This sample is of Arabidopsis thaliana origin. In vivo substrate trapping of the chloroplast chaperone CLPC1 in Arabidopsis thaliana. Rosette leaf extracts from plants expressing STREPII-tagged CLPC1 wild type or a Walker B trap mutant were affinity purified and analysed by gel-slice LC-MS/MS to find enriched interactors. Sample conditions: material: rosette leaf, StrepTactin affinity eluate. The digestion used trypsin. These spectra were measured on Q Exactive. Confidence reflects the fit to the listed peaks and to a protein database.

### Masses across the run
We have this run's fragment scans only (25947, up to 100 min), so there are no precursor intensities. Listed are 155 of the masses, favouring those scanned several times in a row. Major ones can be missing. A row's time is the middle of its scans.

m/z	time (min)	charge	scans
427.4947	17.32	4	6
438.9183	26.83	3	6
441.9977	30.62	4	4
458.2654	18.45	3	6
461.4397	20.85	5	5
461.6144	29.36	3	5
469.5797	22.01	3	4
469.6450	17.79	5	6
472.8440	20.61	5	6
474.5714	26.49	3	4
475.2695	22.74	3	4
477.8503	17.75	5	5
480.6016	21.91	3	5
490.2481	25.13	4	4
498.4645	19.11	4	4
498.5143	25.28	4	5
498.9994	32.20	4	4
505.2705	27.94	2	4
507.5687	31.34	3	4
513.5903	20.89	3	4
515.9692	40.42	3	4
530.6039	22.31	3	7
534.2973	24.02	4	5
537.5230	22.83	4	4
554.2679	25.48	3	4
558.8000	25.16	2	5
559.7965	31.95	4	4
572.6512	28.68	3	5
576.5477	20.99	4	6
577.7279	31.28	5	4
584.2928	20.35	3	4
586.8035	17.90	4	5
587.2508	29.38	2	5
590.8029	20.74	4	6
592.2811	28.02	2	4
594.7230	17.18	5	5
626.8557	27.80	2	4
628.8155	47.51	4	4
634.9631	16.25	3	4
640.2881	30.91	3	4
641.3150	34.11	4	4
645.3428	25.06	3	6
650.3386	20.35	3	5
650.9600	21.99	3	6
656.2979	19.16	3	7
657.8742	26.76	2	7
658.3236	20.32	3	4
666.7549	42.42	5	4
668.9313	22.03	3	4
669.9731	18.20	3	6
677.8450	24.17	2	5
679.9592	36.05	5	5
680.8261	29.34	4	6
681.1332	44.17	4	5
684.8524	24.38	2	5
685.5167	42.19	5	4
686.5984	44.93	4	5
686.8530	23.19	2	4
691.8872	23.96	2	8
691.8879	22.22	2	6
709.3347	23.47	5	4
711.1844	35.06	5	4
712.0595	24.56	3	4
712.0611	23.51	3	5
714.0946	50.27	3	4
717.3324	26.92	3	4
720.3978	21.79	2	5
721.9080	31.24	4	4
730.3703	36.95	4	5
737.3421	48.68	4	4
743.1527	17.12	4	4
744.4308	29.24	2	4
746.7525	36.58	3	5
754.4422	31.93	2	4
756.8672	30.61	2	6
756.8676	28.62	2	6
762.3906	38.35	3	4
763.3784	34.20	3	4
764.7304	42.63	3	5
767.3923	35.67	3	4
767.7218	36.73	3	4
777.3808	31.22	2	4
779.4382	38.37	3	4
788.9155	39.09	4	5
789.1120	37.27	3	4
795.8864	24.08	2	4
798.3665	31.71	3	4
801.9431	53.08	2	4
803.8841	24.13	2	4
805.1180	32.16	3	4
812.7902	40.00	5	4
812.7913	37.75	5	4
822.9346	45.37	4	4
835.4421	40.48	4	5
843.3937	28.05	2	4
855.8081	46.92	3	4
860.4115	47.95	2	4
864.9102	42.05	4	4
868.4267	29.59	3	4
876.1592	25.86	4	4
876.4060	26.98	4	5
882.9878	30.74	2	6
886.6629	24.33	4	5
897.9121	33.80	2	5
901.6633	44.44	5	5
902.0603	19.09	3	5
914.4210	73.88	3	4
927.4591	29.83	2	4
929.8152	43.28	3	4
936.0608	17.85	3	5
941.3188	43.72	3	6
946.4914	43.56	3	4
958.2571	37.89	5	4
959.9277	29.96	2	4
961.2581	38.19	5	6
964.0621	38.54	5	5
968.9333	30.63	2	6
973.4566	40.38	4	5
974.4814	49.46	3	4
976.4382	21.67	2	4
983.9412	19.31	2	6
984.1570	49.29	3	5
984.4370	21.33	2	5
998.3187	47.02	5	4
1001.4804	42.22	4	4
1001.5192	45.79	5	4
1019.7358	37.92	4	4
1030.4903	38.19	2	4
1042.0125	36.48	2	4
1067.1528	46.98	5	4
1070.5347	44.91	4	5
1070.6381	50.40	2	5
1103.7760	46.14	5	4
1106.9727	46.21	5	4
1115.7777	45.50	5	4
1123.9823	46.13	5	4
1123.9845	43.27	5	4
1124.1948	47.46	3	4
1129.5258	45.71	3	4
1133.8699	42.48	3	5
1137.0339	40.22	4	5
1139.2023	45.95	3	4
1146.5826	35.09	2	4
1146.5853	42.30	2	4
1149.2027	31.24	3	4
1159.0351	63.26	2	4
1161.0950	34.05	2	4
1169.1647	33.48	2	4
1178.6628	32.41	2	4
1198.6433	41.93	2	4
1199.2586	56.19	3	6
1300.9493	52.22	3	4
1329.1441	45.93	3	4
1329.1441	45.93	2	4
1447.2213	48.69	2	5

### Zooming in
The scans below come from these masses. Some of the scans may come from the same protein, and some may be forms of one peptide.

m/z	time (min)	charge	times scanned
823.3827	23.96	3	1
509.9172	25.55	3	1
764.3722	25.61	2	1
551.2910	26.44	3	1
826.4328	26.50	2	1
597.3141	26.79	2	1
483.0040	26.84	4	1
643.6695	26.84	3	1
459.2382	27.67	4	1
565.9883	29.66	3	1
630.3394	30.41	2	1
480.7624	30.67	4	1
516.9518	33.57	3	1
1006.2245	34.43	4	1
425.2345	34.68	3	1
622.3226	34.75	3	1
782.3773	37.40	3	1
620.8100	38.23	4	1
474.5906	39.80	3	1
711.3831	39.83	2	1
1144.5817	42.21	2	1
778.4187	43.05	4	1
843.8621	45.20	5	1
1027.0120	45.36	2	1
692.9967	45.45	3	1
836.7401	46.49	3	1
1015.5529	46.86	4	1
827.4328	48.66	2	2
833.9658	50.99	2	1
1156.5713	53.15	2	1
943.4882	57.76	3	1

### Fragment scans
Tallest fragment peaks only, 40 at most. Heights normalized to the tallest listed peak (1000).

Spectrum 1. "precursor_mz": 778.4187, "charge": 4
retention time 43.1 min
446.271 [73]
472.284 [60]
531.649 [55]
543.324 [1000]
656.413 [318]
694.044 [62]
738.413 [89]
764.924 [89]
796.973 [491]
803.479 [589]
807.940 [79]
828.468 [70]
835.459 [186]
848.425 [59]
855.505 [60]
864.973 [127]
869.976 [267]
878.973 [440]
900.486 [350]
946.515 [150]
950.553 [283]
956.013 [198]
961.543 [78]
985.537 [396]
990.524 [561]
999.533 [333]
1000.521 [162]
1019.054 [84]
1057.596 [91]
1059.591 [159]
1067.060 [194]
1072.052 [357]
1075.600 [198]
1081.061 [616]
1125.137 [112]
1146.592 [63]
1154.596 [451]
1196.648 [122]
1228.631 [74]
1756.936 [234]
Annotated peaks:
| m/z | ion |
|---|---|
| 446.271 | y_4+ |
| 543.324 | y_5+ +P |
| 656.413 | y_6+ +L |
| 803.479 | y_7+ +F |
| 950.553 | y_8+ +F |
| 900.486 | y_23+++ |
| 1057.596 | b_9+ |
| 835.459 | b_14++ |
| 1756.936 | b_15+ +S |
| 878.973 | b_15++ |
| 956.013 | b_17++ +PG |
| 999.533 | b_18++ +S |
| 1081.061 | b_19++ +Y |
| 1154.596 | b_20++ +F |
| 869.976 | b_15-H2O++ |
| 990.524 | b_18-H2O++ |
| 1072.052 | b_19-H2O++ |
Proposed sequence: LLGQKQELFFSHQLSPGSYFFLPLGTR
Posterior probability: 0.90
Protein: Threonine--tRNA ligase, mitochondrial 1 (THRRS, O04630)

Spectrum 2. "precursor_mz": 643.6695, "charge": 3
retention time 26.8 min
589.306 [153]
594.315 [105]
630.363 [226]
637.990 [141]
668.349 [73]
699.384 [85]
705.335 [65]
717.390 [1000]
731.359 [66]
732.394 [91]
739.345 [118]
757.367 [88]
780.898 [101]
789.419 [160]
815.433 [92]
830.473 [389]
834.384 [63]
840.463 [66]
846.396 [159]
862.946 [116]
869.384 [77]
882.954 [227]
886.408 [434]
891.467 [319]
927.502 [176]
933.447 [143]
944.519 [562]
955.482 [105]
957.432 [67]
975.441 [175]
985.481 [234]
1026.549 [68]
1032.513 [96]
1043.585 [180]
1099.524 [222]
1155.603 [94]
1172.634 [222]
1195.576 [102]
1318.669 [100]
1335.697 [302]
Annotated peaks:
| m/z | ion |
|---|---|
| 630.363 | y_5+ |
| 717.390 | y_6+ +S |
| 830.473 | y_7+ +L |
| 944.519 | y_8+ +N |
| 1043.585 | y_9+ +V |
| 1172.634 | y_10+ +E |
| 1335.697 | y_11+ +Y |
| 668.349 | y_11++ |
| 732.394 | y_12++ +K |
| 789.419 | y_13++ +N |
| 862.946 | y_14++ +F |
| 891.467 | y_15++ +G |
| 757.367 | b_6+ |
| 886.408 | b_7+ +E |
| 985.481 | b_8+ +V |
| 1099.524 | b_9+ +N |
| 699.384 | y_6-H2O+ |
| 927.502 | y_8-NH3+ |
| 1026.549 | y_9-NH3+ |
| 1155.603 | y_10-NH3+ |
| 1318.669 | y_11-NH3+ |
| 780.898 | y_13-NH3++ |
| 869.384 | b_7-NH3+ |
| 1195.576 | b_10-NH3+ |
| 637.990 | parent-NH3+++ |
Proposed sequence: FGFNKYEVNLSTRPEK
Posterior probability: 0.99
Protein: Threonine--tRNA ligase, chloroplastic/mitochondrial 2 (EMB2761, F4IFC5)

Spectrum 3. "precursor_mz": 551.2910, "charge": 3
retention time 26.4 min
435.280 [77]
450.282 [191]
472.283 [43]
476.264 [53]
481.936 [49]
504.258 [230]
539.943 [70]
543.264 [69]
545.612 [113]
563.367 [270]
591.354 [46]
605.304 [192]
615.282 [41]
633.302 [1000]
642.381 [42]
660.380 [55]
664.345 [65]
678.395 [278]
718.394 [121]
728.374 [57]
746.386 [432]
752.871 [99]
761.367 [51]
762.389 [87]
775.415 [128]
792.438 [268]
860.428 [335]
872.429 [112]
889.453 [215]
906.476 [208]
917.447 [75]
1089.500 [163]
Annotated peaks:
| m/z | ion |
|---|---|
| 450.282 | y_3+ +FRK |
| 563.367 | y_4+ +L |
| 678.395 | y_5+ +D |
| 792.438 | y_6+ +N |
| 906.476 | y_7+ +N |
| 504.258 | b_4+ |
| 633.302 | b_5+ +E |
| 746.386 | b_6+ +L |
| 860.428 | b_7+ +N |
| 1089.500 | b_9+ +ND |
| 660.380 | y_5-H2O+ |
| 775.415 | y_6-NH3+ |
| 889.453 | y_7-NH3+ |
| 728.374 | b_6-H2O+ |
| 476.264 | a_4+ |
| 605.304 | a_5+ |
| 718.394 | a_6+ |
| 545.612 | parent-NH3+++ |
Proposed sequence: ARFEELNNDLFRK
Posterior probability: 0.99
Protein: Heat shock 70 kDa protein BIP1 (BIP1, Q9LKR3) (or a close relative)

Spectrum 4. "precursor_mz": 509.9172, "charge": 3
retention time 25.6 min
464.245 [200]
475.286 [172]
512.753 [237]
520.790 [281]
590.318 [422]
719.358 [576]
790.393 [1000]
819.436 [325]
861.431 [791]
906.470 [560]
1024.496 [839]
Annotated peaks:
| m/z | ion |
|---|---|
| 475.286 | y_4+ |
| 590.318 | y_5+ +D |
| 719.358 | y_6+ +E |
| 790.393 | y_7+ +A |
| 861.431 | y_8+ +A |
| 1024.496 | y_9+ +Y |
| 512.753 | y_9++ |
Proposed sequence: FNLEYAAEDEAKK
Posterior probability: 0.99
Protein: Threonine--tRNA ligase, mitochondrial 1 (THRRS, O04630)

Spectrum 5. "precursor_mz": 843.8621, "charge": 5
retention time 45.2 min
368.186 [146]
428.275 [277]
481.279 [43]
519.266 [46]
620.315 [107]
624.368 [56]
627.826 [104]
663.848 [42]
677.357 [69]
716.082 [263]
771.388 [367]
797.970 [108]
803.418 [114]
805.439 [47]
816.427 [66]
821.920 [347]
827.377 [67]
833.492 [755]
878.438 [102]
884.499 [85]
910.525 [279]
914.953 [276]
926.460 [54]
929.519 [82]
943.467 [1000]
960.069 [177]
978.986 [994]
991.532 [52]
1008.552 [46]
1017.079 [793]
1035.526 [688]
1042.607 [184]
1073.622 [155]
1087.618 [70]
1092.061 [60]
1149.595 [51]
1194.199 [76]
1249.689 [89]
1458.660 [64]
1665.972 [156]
Annotated peaks:
| m/z | ion |
|---|---|
| 428.275 | y_3+ +PRR |
| 884.499 | y_7+ |
| 627.826 | y_11++ |
| 677.357 | y_12++ +V |
| 771.388 | y_14++ +GM |
| 821.920 | y_15++ +T |
| 914.953 | y_16++ +W |
| 943.467 | y_17++ +G |
| 978.986 | y_18++ +A |
| 1035.526 | y_19++ +L |
| 1092.061 | y_20++ +I |
| 519.266 | b_5+ |
| 620.315 | b_6+ +T |
| 816.427 | b_8+ +PV |
| 929.519 | b_9+ +I |
| 1042.607 | b_10+ +L |
| 797.970 | b_15++ |
| 1665.972 | b_16+ +A |
| 833.492 | b_16++ |
| 910.525 | b_18++ +PG |
| 960.069 | b_19++ +V |
| 1017.079 | b_20++ +N |
| 1073.622 | b_21++ +I |
| 716.082 | b_21+++ |
| 1194.199 | b_24++ +LAG |
| 481.279 | PGVNI internal |
Proposed sequence: GPNHLTPVILKPDVIAPGVNILAGWTGMVGPTDLDIDPRR
Posterior probability: 0.99
Protein: Subtilisin-like protease SBT1.4 (SBT1.4, Q9LVJ1)

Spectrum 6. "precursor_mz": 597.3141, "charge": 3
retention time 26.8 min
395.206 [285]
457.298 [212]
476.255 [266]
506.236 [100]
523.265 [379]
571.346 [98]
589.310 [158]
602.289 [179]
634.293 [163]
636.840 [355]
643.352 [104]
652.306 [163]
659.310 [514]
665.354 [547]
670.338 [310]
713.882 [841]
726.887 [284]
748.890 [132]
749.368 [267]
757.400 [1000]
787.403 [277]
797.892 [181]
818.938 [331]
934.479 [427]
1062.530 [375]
Annotated peaks:
| m/z | ion |
|---|---|
| 602.289 | y_6+ |
| 659.310 | y_7+ +G |
| 787.403 | y_8+ +K |
| 934.479 | y_9+ +F |
| 1062.530 | y_10+ +Q |
| 636.840 | y_12++ +PI |
| 665.354 | y_13++ +G |
| 713.882 | y_14++ +P |
| 476.255 | y_14+++ |
| 757.400 | y_15++ +S |
| 643.352 | b_12++ |
| 523.265 | y_10-NH3++ |
| 748.890 | y_15-NH3++ |
Proposed sequence: YISPGPIQFKGPGSDAR
Posterior probability: 0.99
Protein: Pyrophosphate--fructose 6-phosphate 1-phosphotransferase subunit beta 2 (PFP-BETA2, F4JGR5)

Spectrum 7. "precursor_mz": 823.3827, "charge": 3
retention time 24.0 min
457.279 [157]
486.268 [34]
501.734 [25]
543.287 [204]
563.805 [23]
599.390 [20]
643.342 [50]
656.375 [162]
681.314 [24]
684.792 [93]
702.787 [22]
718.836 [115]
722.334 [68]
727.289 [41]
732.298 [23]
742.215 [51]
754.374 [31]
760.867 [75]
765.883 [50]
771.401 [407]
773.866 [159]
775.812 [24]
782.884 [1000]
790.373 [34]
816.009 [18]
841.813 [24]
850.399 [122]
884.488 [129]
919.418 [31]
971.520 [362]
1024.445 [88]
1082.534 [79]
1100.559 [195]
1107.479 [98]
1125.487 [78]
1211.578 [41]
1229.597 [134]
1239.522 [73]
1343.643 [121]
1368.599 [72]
Annotated peaks:
| m/z | ion |
|---|---|
| 486.268 | y_4+ |
| 543.287 | y_5+ +G |
| 656.375 | y_6+ +I |
| 771.401 | y_7+ +D |
| 884.488 | y_8+ +I |
| 971.520 | y_9+ +S |
| 1100.559 | y_10+ +E |
| 1229.597 | y_11+ +E |
| 1343.643 | y_12+ +N |
| 722.334 | b_6+ |
| 850.399 | b_7+ +Q |
| 1024.445 | b_8+ +C(pam) |
| 1125.487 | b_9+ +T |
| 1239.522 | b_10+ +N |
| 1368.599 | b_11+ +E |
| 684.792 | b_11++ |
| 754.374 | y_7-NH3+ |
| 1082.534 | y_10-H2O+ |
| 1211.578 | y_11-H2O+ |
| 1107.479 | b_9-H2O+ |
Proposed sequence: ISYKDDQC(pam)TNEESIDIGNQPK
Posterior probability: 0.90
Protein: Actin-interacting protein 1-2 (AIP1-2, Q9LV35)

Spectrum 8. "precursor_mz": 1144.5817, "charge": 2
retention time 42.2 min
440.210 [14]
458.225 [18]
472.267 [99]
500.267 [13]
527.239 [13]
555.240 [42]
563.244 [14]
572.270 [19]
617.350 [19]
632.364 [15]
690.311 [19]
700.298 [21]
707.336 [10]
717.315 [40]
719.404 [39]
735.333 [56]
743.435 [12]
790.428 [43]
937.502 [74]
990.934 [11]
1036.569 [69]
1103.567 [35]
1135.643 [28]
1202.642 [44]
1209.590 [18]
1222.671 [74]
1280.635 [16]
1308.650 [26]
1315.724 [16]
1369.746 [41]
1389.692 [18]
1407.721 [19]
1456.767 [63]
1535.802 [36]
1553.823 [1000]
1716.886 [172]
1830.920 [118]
Annotated peaks:
| m/z | ion |
|---|---|
| 632.364 | y_6+ |
| 719.404 | y_7+ +S |
| 790.428 | y_8+ +A |
| 937.502 | y_9+ +F |
| 1036.569 | y_10+ +V |
| 1135.643 | y_11+ +V |
| 1222.671 | y_12+ +S |
| 1369.746 | y_13+ +F |
| 1456.767 | y_14+ +S |
| 1553.823 | y_15+ +P |
| 1716.886 | y_16+ +Y |
| 1830.920 | y_17+ +N |
| 458.225 | b_5+ |
| 572.270 | b_6+ +N |
| 735.333 | b_7+ +Y |
| 1535.802 | y_15-H2O+ |
| 440.210 | b_5-H2O+ |
| 555.240 | b_6-NH3+ |
| 717.315 | b_7-H2O+ |
| 707.336 | a_7+ |
Proposed sequence: TAGDLNYPSFSVVFASTGEVVK
Posterior probability: 0.99
Protein: Subtilisin-like protease SBT1.4 (SBT1.4, Q9LVJ1)

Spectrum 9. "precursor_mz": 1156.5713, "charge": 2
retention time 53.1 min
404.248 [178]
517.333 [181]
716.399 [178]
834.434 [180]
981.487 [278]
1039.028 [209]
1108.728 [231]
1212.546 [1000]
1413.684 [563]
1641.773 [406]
Annotated peaks:
| m/z | ion |
|---|---|
| 404.248 | y_4+ |
| 517.333 | y_5+ +I |
| 834.434 | y_8+ +SDD |
| 981.487 | y_9+ +F |
| 1212.546 | y_11+ +C(cam)A |
Proposed sequence: TLIENTLDSIC(cam)AFSDDIISGK
Posterior probability: 0.90
Protein: Glucose-6-phosphate isomerase 1, chloroplastic (PGI1, Q8H103)

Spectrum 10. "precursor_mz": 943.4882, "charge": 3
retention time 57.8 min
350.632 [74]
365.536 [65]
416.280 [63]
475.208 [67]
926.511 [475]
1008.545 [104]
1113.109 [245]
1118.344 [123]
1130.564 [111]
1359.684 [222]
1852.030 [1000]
Annotated peaks:
| m/z | ion |
|---|---|
| 1130.564 | y_9+ |
| 1852.030 | y_16+ |
| 926.511 | y_16++ |
| 1113.109 | y_19++ +PLY |
Proposed sequence: (ac)-SMVDEPLYPIAVLIDELKNDDIQR
Posterior probability: 0.60
Protein: Serine/threonine-protein phosphatase 2A 65 kDa regulatory subunit A gamma isoform (PP2AA3, Q38951), if the peptide is right

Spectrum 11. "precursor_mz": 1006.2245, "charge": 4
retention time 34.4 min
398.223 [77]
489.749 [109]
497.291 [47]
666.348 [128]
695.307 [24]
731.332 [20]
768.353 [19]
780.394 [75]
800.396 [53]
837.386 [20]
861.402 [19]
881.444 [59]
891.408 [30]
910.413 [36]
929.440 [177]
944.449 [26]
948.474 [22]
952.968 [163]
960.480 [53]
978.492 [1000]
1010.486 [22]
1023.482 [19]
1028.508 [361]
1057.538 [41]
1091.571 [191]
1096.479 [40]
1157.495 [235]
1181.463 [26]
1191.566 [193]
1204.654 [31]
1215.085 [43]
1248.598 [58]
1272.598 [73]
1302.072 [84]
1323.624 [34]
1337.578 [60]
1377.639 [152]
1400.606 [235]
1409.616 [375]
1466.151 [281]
Annotated peaks:
| m/z | ion |
|---|---|
| 666.348 | y_6+ |
| 780.394 | y_7+ +N |
| 881.444 | y_8+ +T |
| 978.492 | y_9+ +P |
| 489.749 | y_9++ |
| 1091.571 | y_10+ +L |
| 1204.654 | y_11+ +L |
| 1057.538 | y_20++ |
| 1215.085 | y_23++ +EDA |
| 1272.598 | y_24++ +D |
| 944.449 | y_27+++ +GET |
| 398.223 | b_3+ +FIH |
| 497.291 | b_4+ +V |
| 800.396 | b_7+ +STD |
| 929.440 | b_8+ +E |
| 1028.508 | b_9+ +V |
| 1191.566 | b_10+ +Y |
| 1248.598 | b_11+ +G |
| 1377.639 | b_12+ +E |
| 1302.072 | b_24++ |
| 1409.616 | b_26++ +SQ |
| 1466.151 | b_27++ +L |
| 960.480 | y_9-H2O+ |
| 1010.486 | b_9-H2O+ |
| 1400.606 | b_26-H2O++ |
Proposed sequence: FIHVSTDEVYGETDEDASVGNHEASQLLPTNPYSATK
Posterior probability: 0.99
Protein: Trifunctional UDP-glucose 4,6-dehydratase/UDP-4-keto-6-deoxy-D-glucose 3,5-epimerase/UDP-4-keto-L-rhamnose-reductase RHM3 (RHM3, Q9LH76)

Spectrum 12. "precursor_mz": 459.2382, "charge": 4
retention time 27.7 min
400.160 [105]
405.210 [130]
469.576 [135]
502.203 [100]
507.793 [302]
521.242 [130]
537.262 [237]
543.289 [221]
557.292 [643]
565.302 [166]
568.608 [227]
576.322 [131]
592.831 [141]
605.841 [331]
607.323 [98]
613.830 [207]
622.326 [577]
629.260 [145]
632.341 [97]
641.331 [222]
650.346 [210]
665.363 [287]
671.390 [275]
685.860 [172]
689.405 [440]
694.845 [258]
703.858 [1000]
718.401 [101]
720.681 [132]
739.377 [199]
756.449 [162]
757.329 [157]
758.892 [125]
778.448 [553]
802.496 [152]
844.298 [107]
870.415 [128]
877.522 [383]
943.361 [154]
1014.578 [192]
Annotated peaks:
| m/z | ion |
|---|---|
| 537.262 | y_4+ |
| 665.363 | y_5+ +K |
| 778.448 | y_6+ +L |
| 877.522 | y_7+ +V |
| 1014.578 | y_8+ +H |
| 507.793 | y_8++ |
| 565.302 | y_9++ +D |
| 622.326 | y_10++ +N |
| 703.858 | y_11++ +Y |
| 469.576 | y_11+++ |
| 739.377 | y_12++ +A |
| 405.210 | y_3-H2O+ |
| 694.845 | y_11-H2O++ |
| 758.892 | y_13-H2O++ |
Proposed sequence: IWGAYNDHVLKNEFK
Posterior probability: 0.99
Protein: Actin-interacting protein 1-2 (AIP1-2, Q9LV35)

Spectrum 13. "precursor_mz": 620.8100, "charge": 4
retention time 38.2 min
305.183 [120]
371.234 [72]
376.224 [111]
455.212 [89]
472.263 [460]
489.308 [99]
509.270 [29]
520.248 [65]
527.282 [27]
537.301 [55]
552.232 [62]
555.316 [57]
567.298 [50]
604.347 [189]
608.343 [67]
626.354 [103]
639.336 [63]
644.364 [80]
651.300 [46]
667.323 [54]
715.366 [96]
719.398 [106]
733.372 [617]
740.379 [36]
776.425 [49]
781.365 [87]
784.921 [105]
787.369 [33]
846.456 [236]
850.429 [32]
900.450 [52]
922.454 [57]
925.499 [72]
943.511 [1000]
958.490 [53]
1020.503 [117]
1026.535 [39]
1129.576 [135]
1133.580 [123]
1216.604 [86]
Annotated peaks:
| m/z | ion |
|---|---|
| 305.183 | y_3+ +TGK |
| 376.224 | y_4+ +A |
| 489.308 | y_5+ +L |
| 733.372 | y_7+ +ED |
| 846.456 | y_8+ +I |
| 943.511 | y_9+ +P |
| 472.263 | y_9++ |
| 1129.576 | y_11+ +GE |
| 1216.604 | y_12+ +S |
| 371.234 | b_4+ |
| 644.364 | b_7+ +TTA |
| 922.454 | b_9+ +YD |
| 715.366 | y_7-H2O+ |
| 925.499 | y_9-H2O+ |
| 555.316 | b_6-H2O+ |
| 626.354 | b_7-H2O+ |
| 455.212 | PIED internal |
| 639.336 | PIEDLA internal |
Proposed sequence: SALVTTAYDVENSGEPIEDLATGK
Posterior probability: 0.90
Protein: Subtilisin-like protease SBT1.4 (SBT1.4, Q9LVJ1)

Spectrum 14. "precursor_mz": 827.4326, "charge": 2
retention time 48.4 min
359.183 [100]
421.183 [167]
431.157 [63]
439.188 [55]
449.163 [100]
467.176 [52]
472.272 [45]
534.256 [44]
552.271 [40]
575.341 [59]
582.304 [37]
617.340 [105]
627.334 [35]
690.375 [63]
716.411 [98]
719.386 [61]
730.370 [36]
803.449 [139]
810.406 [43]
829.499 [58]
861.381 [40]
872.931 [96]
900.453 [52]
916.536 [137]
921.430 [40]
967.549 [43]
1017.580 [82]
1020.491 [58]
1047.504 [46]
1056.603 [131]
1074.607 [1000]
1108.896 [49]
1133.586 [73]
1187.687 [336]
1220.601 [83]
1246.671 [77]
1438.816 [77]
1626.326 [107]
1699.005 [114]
Annotated peaks:
| m/z | ion |
|---|---|
| 575.341 | y_5+ |
| 690.375 | y_6+ +D |
| 803.449 | y_7+ +I |
| 916.536 | y_8+ +L |
| 1017.580 | y_9+ +T |
| 1074.607 | y_10+ +G |
| 1187.687 | y_11+ +I |
| 719.386 | y_13++ +SY |
| 467.176 | b_4+ |
| 1056.603 | y_10-H2O+ |
| 449.163 | b_4-H2O+ |
Proposed sequence: ESSYIGTLIDDLVTK
Posterior probability: 0.99
Protein: tRNA uridine 5-carboxymethylaminomethyl modification enzyme C-terminal subdomain domain-containing protein (AXX17_At2g08580, A0A178VS88)

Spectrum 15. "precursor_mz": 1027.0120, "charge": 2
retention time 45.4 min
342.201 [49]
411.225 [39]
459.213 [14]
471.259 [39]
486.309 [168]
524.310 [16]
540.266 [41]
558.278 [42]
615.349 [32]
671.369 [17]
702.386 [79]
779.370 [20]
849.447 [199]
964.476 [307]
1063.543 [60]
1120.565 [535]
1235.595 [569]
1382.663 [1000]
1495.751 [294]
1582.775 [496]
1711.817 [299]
Annotated peaks:
| m/z | ion |
|---|---|
| 486.309 | y_4+ |
| 615.349 | y_5+ +E |
| 702.386 | y_6+ +S |
| 849.447 | y_7+ +F |
| 964.476 | y_8+ +D |
| 1063.543 | y_9+ +V |
| 1120.565 | y_10+ +G |
| 1235.595 | y_11+ +D |
| 1382.663 | y_12+ +F |
| 1495.751 | y_13+ +L |
| 1582.775 | y_14+ +S |
| 1711.817 | y_15+ +E |
| 342.201 | b_3+ +VEI |
| 558.278 | b_5+ +ES |
| 671.369 | b_6+ +L |
| 540.266 | b_5-H2O+ |
| 459.213 | EIES internal |
Proposed sequence: VEIESLFDGVDFSEPLTR
Posterior probability: 0.99
Protein: Heat shock 70 kDa protein BIP1 (BIP1, Q9LKR3) (or a close relative)

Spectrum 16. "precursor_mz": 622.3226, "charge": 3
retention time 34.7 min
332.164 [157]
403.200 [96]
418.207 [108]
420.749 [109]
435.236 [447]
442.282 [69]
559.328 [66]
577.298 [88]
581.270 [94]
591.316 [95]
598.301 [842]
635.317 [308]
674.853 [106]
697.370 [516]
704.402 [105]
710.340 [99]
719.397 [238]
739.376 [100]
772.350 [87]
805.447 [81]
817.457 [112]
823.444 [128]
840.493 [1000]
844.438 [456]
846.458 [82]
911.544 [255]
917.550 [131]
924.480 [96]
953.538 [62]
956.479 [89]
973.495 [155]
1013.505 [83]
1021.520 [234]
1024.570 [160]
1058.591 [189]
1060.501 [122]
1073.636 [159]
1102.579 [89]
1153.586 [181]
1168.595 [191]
Annotated peaks:
| m/z | ion |
|---|---|
| 435.236 | y_3+ +PYR |
| 598.301 | y_4+ +Y |
| 697.370 | y_5+ +V |
| 844.438 | y_6+ +F |
| 591.316 | b_5+ |
| 704.402 | b_6+ +L |
| 805.447 | b_7+ +T |
| 1021.520 | b_9+ +SE |
| 1168.595 | b_10+ +F |
| 418.207 | y_3-NH3+ |
| 581.270 | y_4-NH3+ |
| 332.164 | b_3-NH3+ |
Proposed sequence: GKYIELTSEFVYPYR
Posterior probability: 0.99
Protein: Pyrophosphate--fructose 6-phosphate 1-phosphotransferase subunit beta 2 (PFP-BETA2, F4JGR5)

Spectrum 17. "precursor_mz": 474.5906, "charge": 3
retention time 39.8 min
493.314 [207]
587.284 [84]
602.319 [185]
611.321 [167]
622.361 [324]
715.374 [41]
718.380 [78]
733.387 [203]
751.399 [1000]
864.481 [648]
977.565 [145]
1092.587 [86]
Annotated peaks:
| m/z | ion |
|---|---|
| 493.314 | y_4+ |
| 622.361 | y_5+ +E |
| 751.399 | y_6+ +E |
| 864.481 | y_7+ +L |
| 977.565 | y_8+ +L |
| 1092.587 | y_9+ +D |
| 611.321 | y_10++ +E |
| 733.387 | y_6-H2O+ |
| 602.319 | y_10-H2O++ |
Proposed sequence: SIEDLLEEFKAK
Posterior probability: 0.99
Protein: Threonine--tRNA ligase, mitochondrial 1 (THRRS, O04630)

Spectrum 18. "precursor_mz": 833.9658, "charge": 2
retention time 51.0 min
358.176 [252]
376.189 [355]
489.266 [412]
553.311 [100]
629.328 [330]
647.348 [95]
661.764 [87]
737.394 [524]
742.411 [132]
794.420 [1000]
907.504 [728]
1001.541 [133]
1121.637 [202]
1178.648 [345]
Annotated peaks:
| m/z | ion |
|---|---|
| 553.311 | y_5+ |
| 737.394 | y_7+ +PS |
| 794.420 | y_8+ +G |
| 907.504 | y_9+ +I |
| 1121.637 | y_11+ +TL |
| 1178.648 | y_12+ +G |
| 376.189 | b_3+ +(fo)-ISF |
| 489.266 | b_4+ +L |
| 647.348 | b_6+ +GT |
| 358.176 | b_3-H2O+ |
| 629.328 | b_6-H2O+ |
| 742.411 | b_7-H2O+ |
Proposed sequence: (fo)-ISFLGTLIGPSPPSPR
Posterior probability: 0.85
Protein: Subtilisin-like protease SBT1.4 (SBT1.4, Q9LVJ1)

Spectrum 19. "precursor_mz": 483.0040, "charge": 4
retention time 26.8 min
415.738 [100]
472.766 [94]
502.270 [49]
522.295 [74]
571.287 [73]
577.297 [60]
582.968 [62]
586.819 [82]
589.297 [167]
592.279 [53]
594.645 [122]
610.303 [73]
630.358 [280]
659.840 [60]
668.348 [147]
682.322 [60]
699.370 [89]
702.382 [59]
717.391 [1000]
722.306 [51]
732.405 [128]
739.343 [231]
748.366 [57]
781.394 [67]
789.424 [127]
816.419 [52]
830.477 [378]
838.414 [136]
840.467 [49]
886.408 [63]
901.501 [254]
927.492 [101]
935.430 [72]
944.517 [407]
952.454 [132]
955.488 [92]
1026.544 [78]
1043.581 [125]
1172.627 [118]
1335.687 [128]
The same neutral mass as scan 2, at another charge and at about the same time. Shared peaks include scan 2's y_7+, y_8+, y_9+, y_10+, y_11+, y_11++, y_12++ and y_13++.
Annotated peaks:
| m/z | ion |
|---|---|
| 630.358 | y_5+ |
| 717.391 | y_6+ +S |
| 830.477 | y_7+ +L |
| 415.738 | y_7++ |
| 944.517 | y_8+ +N |
| 472.766 | y_8++ |
| 1043.581 | y_9+ +V |
| 522.295 | y_9++ |
| 1172.627 | y_10+ +E |
| 586.819 | y_10++ |
| 1335.687 | y_11+ +Y |
| 668.348 | y_11++ |
| 732.405 | y_12++ +K |
| 789.424 | y_13++ +N |
| 594.645 | y_15+++ +GF |
| 886.408 | b_7+ |
| 699.370 | y_6-H2O+ |
| 927.492 | y_8-NH3+ |
| 1026.544 | y_9-NH3+ |
| 659.840 | y_11-NH3++ |
| 739.343 | b_6-H2O+ |
Proposed sequence: FGFNKYEVNLSTRPEK
Posterior probability: 0.99
Protein: Threonine--tRNA ligase, chloroplastic/mitochondrial 2 (EMB2761, F4IFC5)

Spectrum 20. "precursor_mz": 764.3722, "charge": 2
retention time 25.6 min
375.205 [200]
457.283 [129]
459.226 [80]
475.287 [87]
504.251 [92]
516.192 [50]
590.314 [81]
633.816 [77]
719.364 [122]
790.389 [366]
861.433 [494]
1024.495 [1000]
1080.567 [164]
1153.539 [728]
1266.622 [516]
Same neutral mass as scan 4, at another charge and at about the same time. Recurring here: that scan's y_4+, y_5+, y_6+, y_7+, y_8+ and y_9+.
Annotated peaks:
| m/z | ion |
|---|---|
| 475.287 | y_4+ |
| 590.314 | y_5+ +D |
| 719.364 | y_6+ +E |
| 790.389 | y_7+ +A |
| 861.433 | y_8+ +A |
| 1024.495 | y_9+ +Y |
| 1153.539 | y_10+ +E |
| 1266.622 | y_11+ +L |
| 633.816 | y_11++ |
| 375.205 | b_3+ +FNL |
| 504.251 | b_4+ +E |
| 457.283 | y_4-H2O+ |
Proposed sequence: FNLEYAAEDEAKK
Posterior probability: 0.99
Protein: Threonine--tRNA ligase, mitochondrial 1 (THRRS, O04630)

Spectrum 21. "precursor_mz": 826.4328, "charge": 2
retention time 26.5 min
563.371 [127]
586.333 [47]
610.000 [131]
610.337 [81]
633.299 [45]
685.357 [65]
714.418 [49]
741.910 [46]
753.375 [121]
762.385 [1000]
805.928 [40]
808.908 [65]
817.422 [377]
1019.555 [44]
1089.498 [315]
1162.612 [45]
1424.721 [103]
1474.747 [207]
Same neutral mass as scan 3, in a different charge state and at about the same time. Recurring here: scan 3's b_5+, b_9+ and y_4+.
Annotated peaks:
| m/z | ion |
|---|---|
| 563.371 | y_4+ |
| 1019.555 | y_8+ |
| 1424.721 | y_11+ +FEE |
| 633.299 | b_5+ |
| 1089.498 | b_9+ |
| 753.375 | b_12++ +LFR |
| 817.422 | parent-H2O++ |
Proposed sequence: ARFEELNNDLFRK
Posterior probability: 0.90
Protein: Heat shock 70 kDa protein BIP1 (BIP1, Q9LKR3) (or a close relative)

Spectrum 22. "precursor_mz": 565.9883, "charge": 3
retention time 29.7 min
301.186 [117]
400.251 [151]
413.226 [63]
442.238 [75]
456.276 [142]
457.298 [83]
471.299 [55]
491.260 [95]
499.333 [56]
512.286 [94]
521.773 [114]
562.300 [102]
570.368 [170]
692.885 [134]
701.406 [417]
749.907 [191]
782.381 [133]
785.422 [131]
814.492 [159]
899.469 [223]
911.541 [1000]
Annotated peaks:
| m/z | ion |
|---|---|
| 301.186 | y_3+ +GPK |
| 400.251 | y_4+ +V |
| 499.333 | y_5+ +V |
| 570.368 | y_6+ +A |
| 701.406 | y_7+ +M |
| 814.492 | y_8+ +L |
| 911.541 | y_9+ +P |
| 456.276 | y_9++ |
| 785.422 | b_7+ |
| 413.226 | PLMA internal |
| 471.299 | TQKI internal |
Proposed sequence: NAETQKIPLMAVVGPK
Posterior probability: 0.90
Protein: Threonine--tRNA ligase, chloroplastic/mitochondrial 2 (EMB2761, F4IFC5)

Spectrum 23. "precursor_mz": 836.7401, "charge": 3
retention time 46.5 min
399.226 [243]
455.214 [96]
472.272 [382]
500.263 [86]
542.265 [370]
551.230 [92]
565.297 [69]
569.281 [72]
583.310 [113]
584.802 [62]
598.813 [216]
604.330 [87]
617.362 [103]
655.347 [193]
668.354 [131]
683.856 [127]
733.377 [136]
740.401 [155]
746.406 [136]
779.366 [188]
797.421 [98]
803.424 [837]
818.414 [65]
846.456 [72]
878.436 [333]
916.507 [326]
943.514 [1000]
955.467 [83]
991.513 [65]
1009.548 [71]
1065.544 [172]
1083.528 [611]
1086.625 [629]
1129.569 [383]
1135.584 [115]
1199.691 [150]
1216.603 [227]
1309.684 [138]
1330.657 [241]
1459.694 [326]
Annotated peaks:
| m/z | ion |
|---|---|
| 604.330 | y_6+ |
| 733.377 | y_7+ +E |
| 846.456 | y_8+ +I |
| 943.514 | y_9+ +P |
| 1129.569 | y_11+ +GE |
| 565.297 | y_11++ |
| 1216.603 | y_12+ +S |
| 1330.657 | y_13+ +N |
| 1459.694 | y_14+ +E |
| 399.226 | b_4+ |
| 500.263 | b_5+ +T |
| 472.272 | y_5-NH3+ |
| 583.310 | b_6-H2O+ |
| 455.214 | PIED internal |
Proposed sequence: S(fo)ALVTTAYDVENSGEPIEDLATGK
Posterior probability: 0.20
Next best: (fo)-SALVTTAYDVENSGEPIEDLATGK 0.15
The peaks do not settle the modification site.
Protein: Subtilisin-like protease SBT1.4 (SBT1.4, Q9LVJ1), if the peptide is right

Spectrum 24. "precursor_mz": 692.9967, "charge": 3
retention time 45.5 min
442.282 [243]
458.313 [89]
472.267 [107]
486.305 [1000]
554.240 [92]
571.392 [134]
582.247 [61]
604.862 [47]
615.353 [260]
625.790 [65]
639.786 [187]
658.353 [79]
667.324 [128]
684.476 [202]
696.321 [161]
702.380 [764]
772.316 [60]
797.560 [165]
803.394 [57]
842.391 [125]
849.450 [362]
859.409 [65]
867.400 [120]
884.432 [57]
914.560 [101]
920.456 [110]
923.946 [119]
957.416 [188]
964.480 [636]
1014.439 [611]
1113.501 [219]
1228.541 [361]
Annotated peaks:
| m/z | ion |
|---|---|
| 486.305 | y_4+ |
| 615.353 | y_5+ +E |
| 702.380 | y_6+ +S |
| 849.450 | y_7+ +F |
| 964.480 | y_8+ +D |
| 842.391 | b_7+ |
| 957.416 | b_8+ +D |
| 1014.439 | b_9+ +G |
| 1113.501 | b_10+ +V |
| 1228.541 | b_11+ +D |
Proposed sequence: VEIESLFDGVDFSEPLTR with an aluminium ion in place of three protons (+23.958 Da) (unlocalised)
Posterior probability: 0.40
Protein: Heat shock 70 kDa protein BIP1 (BIP1, Q9LKR3) (or a close relative), if the peptide is right

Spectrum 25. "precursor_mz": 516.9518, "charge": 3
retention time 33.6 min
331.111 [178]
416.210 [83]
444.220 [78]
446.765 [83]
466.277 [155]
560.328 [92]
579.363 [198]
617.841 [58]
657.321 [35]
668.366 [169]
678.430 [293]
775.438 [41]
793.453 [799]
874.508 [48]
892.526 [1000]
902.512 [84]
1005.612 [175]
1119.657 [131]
Annotated peaks:
| m/z | ion |
|---|---|
| 466.277 | y_3+ +YKR |
| 579.363 | y_4+ +I |
| 678.430 | y_5+ +V |
| 793.453 | y_6+ +D |
| 892.526 | y_7+ +V |
| 446.765 | y_7++ |
| 1005.612 | y_8+ +I |
| 1119.657 | y_9+ +N |
| 560.328 | y_9++ |
| 617.841 | y_10++ +D |
| 668.366 | y_11++ +T |
| 657.321 | b_6+ |
| 775.438 | y_6-H2O+ |
| 874.508 | y_7-H2O+ |
Proposed sequence: NVTDNIVDVIYKR
Posterior probability: 0.99
Protein: Pyrophosphate--fructose 6-phosphate 1-phosphotransferase subunit beta 2 (PFP-BETA2, F4JGR5)

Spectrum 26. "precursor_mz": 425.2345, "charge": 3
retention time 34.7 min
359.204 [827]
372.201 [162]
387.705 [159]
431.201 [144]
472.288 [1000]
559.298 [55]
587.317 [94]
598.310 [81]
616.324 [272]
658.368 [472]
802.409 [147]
Annotated peaks:
| m/z | ion |
|---|---|
| 359.204 | y_3+ +SPR |
| 472.288 | y_4+ +I |
| 658.368 | y_5+ +W |
| 372.201 | b_3+ +GKW |
| 616.324 | b_5+ +PF |
| 802.409 | b_6+ +W |
| 598.310 | b_5-H2O+ |
Proposed sequence: GKWPFWISPR
Posterior probability: 0.90
Protein: Threonine--tRNA ligase, mitochondrial 1 (THRRS, O04630)

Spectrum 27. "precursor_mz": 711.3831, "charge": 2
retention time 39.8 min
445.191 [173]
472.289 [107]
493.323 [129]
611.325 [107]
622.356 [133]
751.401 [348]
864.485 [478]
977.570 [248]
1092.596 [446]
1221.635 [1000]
Same neutral mass as scan 17, in a different charge state and at about the same time. Recurring here: scan 17's y_5+, y_6+, y_7+, y_8+, y_9+ and y_10++.
Annotated peaks:
| m/z | ion |
|---|---|
| 622.356 | y_5+ |
| 751.401 | y_6+ +E |
| 864.485 | y_7+ +L |
| 977.570 | y_8+ +L |
| 1092.596 | y_9+ +D |
| 1221.635 | y_10+ +E |
| 611.325 | y_10++ |
| 445.191 | b_4+ |
Proposed sequence: SIEDLLEEFKAK
Posterior probability: 0.99
Protein: Threonine--tRNA ligase, mitochondrial 1 (THRRS, O04630)

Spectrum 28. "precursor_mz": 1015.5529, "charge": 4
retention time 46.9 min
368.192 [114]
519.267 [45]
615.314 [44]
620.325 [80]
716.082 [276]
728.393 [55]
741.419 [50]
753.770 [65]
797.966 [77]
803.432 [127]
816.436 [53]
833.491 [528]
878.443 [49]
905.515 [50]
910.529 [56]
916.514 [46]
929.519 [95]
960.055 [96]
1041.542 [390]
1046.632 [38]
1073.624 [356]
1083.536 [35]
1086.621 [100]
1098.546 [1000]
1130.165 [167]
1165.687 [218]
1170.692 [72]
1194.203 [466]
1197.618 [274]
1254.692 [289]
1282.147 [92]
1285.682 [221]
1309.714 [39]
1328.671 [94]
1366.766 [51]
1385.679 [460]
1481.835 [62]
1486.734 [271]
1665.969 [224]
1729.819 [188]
Relative to scan 5, this peptide measures about 156.09 Da lighter. Shared peaks include scan 5's b_15++, b_16+, b_16++, b_18++, b_19++, b_21++, b_21+++ and b_24++. Moved by the same mass: scan 5's y_7+ to 728.393 (y_6+ here).
Annotated peaks:
| m/z | ion |
|---|---|
| 615.314 | y_5+ |
| 728.393 | y_6+ +L |
| 1041.542 | y_9+ +PTD |
| 1098.546 | y_10+ +G |
| 1197.618 | y_11+ +V |
| 1328.671 | y_12+ +M |
| 1385.679 | y_13+ +G |
| 1486.734 | y_14+ +T |
| 1729.819 | y_16+ +GW |
| 519.267 | b_5+ |
| 620.325 | b_6+ +T |
| 816.436 | b_8+ +PV |
| 929.519 | b_9+ +I |
| 1170.692 | b_11+ +LK |
| 1481.835 | b_14+ +PDV |
| 741.419 | b_14++ |
| 797.966 | b_15++ +I |
| 1665.969 | b_16+ +A |
| 833.491 | b_16++ |
| 910.529 | b_18++ +PG |
| 960.055 | b_19++ +V |
| 1073.624 | b_21++ +NI |
| 716.082 | b_21+++ |
| 1130.165 | b_22++ +L |
| 753.770 | b_22+++ |
| 1165.687 | b_23++ +A |
| 1194.203 | b_24++ +G |
| 368.192 | PGVN internal |
Proposed sequence: GPNHLTPVILKPDVIAPGVNILAGWTGMVGPTDLDIDPR
Posterior probability: 0.99
Protein: Subtilisin-like protease SBT1.4 (SBT1.4, Q9LVJ1)

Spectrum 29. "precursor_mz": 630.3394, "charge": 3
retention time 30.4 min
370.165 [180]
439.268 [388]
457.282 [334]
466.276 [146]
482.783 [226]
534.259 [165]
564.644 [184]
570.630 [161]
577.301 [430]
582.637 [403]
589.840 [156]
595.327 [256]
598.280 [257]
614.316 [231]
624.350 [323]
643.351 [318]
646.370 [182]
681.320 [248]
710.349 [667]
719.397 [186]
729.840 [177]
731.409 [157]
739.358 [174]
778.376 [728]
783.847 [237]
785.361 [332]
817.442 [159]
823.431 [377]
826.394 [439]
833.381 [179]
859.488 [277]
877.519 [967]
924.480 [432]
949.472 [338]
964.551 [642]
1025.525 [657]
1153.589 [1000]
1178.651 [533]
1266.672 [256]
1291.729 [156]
Annotated peaks:
| m/z | ion |
|---|---|
| 877.519 | y_8+ |
| 439.268 | y_8++ |
| 964.551 | y_9+ +S |
| 482.783 | y_9++ |
| 1178.651 | y_11+ +DV |
| 1291.729 | y_12+ +I |
| 646.370 | y_12++ |
| 817.442 | y_15++ +NVE |
| 370.165 | b_4+ |
| 598.280 | b_6+ +VE |
| 826.394 | b_8+ +ID |
| 859.488 | y_8-H2O+ |
Proposed sequence: SPANVEIDVSPSKLAFSK
Posterior probability: 0.90
Protein: Subtilisin-like protease SBT1.4 (SBT1.4, Q9LVJ1)

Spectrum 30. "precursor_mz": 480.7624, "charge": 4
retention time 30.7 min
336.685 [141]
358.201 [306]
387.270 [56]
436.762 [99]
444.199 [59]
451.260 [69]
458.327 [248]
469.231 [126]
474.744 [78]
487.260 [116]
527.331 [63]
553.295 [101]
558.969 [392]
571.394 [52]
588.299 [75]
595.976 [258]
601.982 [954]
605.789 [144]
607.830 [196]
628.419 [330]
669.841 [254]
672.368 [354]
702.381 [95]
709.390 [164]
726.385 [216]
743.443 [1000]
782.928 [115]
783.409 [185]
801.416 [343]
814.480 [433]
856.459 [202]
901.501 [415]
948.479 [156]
Annotated peaks:
| m/z | ion |
|---|---|
| 487.260 | y_4+ |
| 672.368 | y_6+ +GK |
| 336.685 | y_6++ |
| 801.416 | y_7+ +E |
| 948.479 | y_8+ +F |
| 474.744 | y_8++ |
| 605.789 | y_10++ +DF |
| 669.841 | y_11++ +K |
| 726.385 | y_12++ +L |
| 782.928 | y_13++ +L |
| 469.231 | y_4-H2O+ |
| 783.409 | y_7-H2O+ |
| 451.260 | b_4-H2O+ |
Proposed sequence: VQQLLKDFFEGKEPNK
Posterior probability: 0.99
Protein: Heat shock 70 kDa protein BIP1 (BIP1, Q9LKR3) (or a close relative)

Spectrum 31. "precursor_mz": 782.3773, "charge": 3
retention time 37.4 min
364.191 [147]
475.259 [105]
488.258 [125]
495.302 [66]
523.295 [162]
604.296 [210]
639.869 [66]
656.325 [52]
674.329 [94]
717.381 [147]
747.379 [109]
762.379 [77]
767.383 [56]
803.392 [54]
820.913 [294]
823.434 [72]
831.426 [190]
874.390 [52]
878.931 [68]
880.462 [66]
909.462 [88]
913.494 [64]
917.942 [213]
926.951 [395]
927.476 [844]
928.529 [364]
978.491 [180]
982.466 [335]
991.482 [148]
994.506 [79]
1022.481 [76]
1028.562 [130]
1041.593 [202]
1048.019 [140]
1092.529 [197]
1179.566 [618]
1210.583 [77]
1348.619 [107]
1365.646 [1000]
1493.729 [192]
Annotated peaks:
| m/z | ion |
|---|---|
| 475.259 | y_4+ |
| 604.296 | y_5+ +E |
| 717.381 | y_6+ +L |
| 831.426 | y_7+ +N |
| 978.491 | y_8+ +F |
| 1092.529 | y_9+ +N |
| 1179.566 | y_10+ +S |
| 1365.646 | y_11+ +W |
| 1493.729 | y_12+ +K |
| 747.379 | y_12++ |
| 820.913 | y_13++ +F |
| 926.951 | y_15++ +PD |
| 991.482 | y_16++ +E |
| 1048.019 | y_17++ +I |
| 364.191 | b_3+ +SYI |
| 1348.619 | y_11-NH3+ |
| 674.329 | y_11-H2O++ |
| 917.942 | y_15-H2O++ |
| 982.466 | y_16-H2O++ |
Proposed sequence: SYIEPDFKWSNFNLEEQAK
Posterior probability: 0.99
Protein: Trifunctional UDP-glucose 4,6-dehydratase/UDP-4-keto-6-deoxy-D-glucose 3,5-epimerase/UDP-4-keto-L-rhamnose-reductase RHM3 (RHM3, Q9LH76)

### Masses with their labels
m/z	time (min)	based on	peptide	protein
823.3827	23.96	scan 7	ISYKDDQC(pam)TNEESIDIGNQPK	AIP1-2
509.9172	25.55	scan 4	FNLEYAAEDEAKK	THRRS
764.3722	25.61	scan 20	FNLEYAAEDEAKK	THRRS
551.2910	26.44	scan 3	ARFEELNNDLFRK	BIP1 (or a close relative)
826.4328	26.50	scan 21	ARFEELNNDLFRK	BIP1 (or a close relative)
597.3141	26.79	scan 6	YISPGPIQFKGPGSDAR	PFP-BETA2
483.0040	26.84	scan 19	FGFNKYEVNLSTRPEK	EMB2761
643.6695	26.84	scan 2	FGFNKYEVNLSTRPEK	EMB2761
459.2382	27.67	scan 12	IWGAYNDHVLKNEFK	AIP1-2
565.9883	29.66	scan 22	NAETQKIPLMAVVGPK	EMB2761
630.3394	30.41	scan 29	SPANVEIDVSPSKLAFSK	SBT1.4
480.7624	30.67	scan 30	VQQLLKDFFEGKEPNK	BIP1 (or a close relative)
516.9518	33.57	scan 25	NVTDNIVDVIYKR	PFP-BETA2
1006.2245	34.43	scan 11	FIHVSTDEVYGETDEDASVGNHEASQLLPTNPYSATK	RHM3
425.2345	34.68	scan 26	GKWPFWISPR	THRRS
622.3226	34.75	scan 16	GKYIELTSEFVYPYR	PFP-BETA2
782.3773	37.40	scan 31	SYIEPDFKWSNFNLEEQAK	RHM3
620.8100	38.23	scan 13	SALVTTAYDVENSGEPIEDLATGK	SBT1.4
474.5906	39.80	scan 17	SIEDLLEEFKAK	THRRS
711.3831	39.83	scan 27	SIEDLLEEFKAK	THRRS
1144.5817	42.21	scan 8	TAGDLNYPSFSVVFASTGEVVK	SBT1.4
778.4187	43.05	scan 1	LLGQKQELFFSHQLSPGSYFFLPLGTR	THRRS
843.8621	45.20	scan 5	GPNHLTPVILKPDVIAPGVNILAGWTGMVGPTDLDIDPRR	SBT1.4
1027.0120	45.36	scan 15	VEIESLFDGVDFSEPLTR	BIP1 (or a close relative)
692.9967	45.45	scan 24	VEIESLFDGVDFSEPLTR with an aluminium ion in place of three protons (+23.958 Da) (unlocalised) (only a guess)	BIP1 (or a close relative), if the peptide is right
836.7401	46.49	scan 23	S(fo)ALVTTAYDVENSGEPIEDLATGK (only a guess)	SBT1.4, if the peptide is right
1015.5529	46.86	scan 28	GPNHLTPVILKPDVIAPGVNILAGWTGMVGPTDLDIDPR	SBT1.4
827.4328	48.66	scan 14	ESSYIGTLIDDLVTK	tRNA uridine 5-carboxymethylaminomethyl modification enzyme C-terminal subdomain domain-containing protein (A0A178VS88)
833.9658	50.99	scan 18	(fo)-ISFLGTLIGPSPPSPR	SBT1.4
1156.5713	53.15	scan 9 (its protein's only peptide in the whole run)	TLIENTLDSIC(cam)AFSDDIISGK	PGI1 (rests on one peptide)
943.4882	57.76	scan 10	(ac)-SMVDEPLYPIAVLIDELKNDDIQR (uncertain)	PP2AA3, if the peptide is right

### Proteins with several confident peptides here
- Scans 1, 4, 17, 20, 26 and 27: 4 peptides of Threonine--tRNA ligase, mitochondrial 1 (THRRS, O04630). These scans cover residues 319-345, 565-577, 604-613 and 693-704 of its 709 residues.
- Scans 2, 19 and 22: 2 peptides of Threonine--tRNA ligase, chloroplastic/mitochondrial 2 (EMB2761, F4IFC5). These scans cover residues 424-439 and 596-611 of its 650 residues.
- Scans 3, 15, 21 and 30: 3 peptides of Heat shock 70 kDa protein BIP1 (BIP1, Q9LKR3). These scans cover residues 313-343 and 377-392 of its 669 residues. Each could also come from a close relative. Scan 24 may belong here too.
- Scans 5, 8, 13, 18, 28 and 29: 6 peptides of Subtilisin-like protease SBT1.4 (SBT1.4, Q9LVJ1). These scans cover residues 474-489, 497-536, 573-596, 661-682 and 704-721 of its 777 residues. Scan 23 may belong here too.
- Scans 6, 16 and 25: 3 peptides of Pyrophosphate--fructose 6-phosphate 1-phosphotransferase subunit beta 2 (PFP-BETA2, F4JGR5). These scans cover residues 145-159, 311-323 and 541-557 of its 569 residues.
- Scans 7 and 12: 2 peptides of Actin-interacting protein 1-2 (AIP1-2, Q9LV35). These scans cover residues 82-96 and 392-412 of its 609 residues.
- Scans 11 and 31: 2 peptides of Trifunctional UDP-glucose 4,6-dehydratase/UDP-4-keto-6-deoxy-D-glucose 3,5-epimerase/UDP-4-keto-L-rhamnose-reductase RHM3 (RHM3, Q9LH76). These scans cover residues 127-163 and 605-623 of its 664 residues.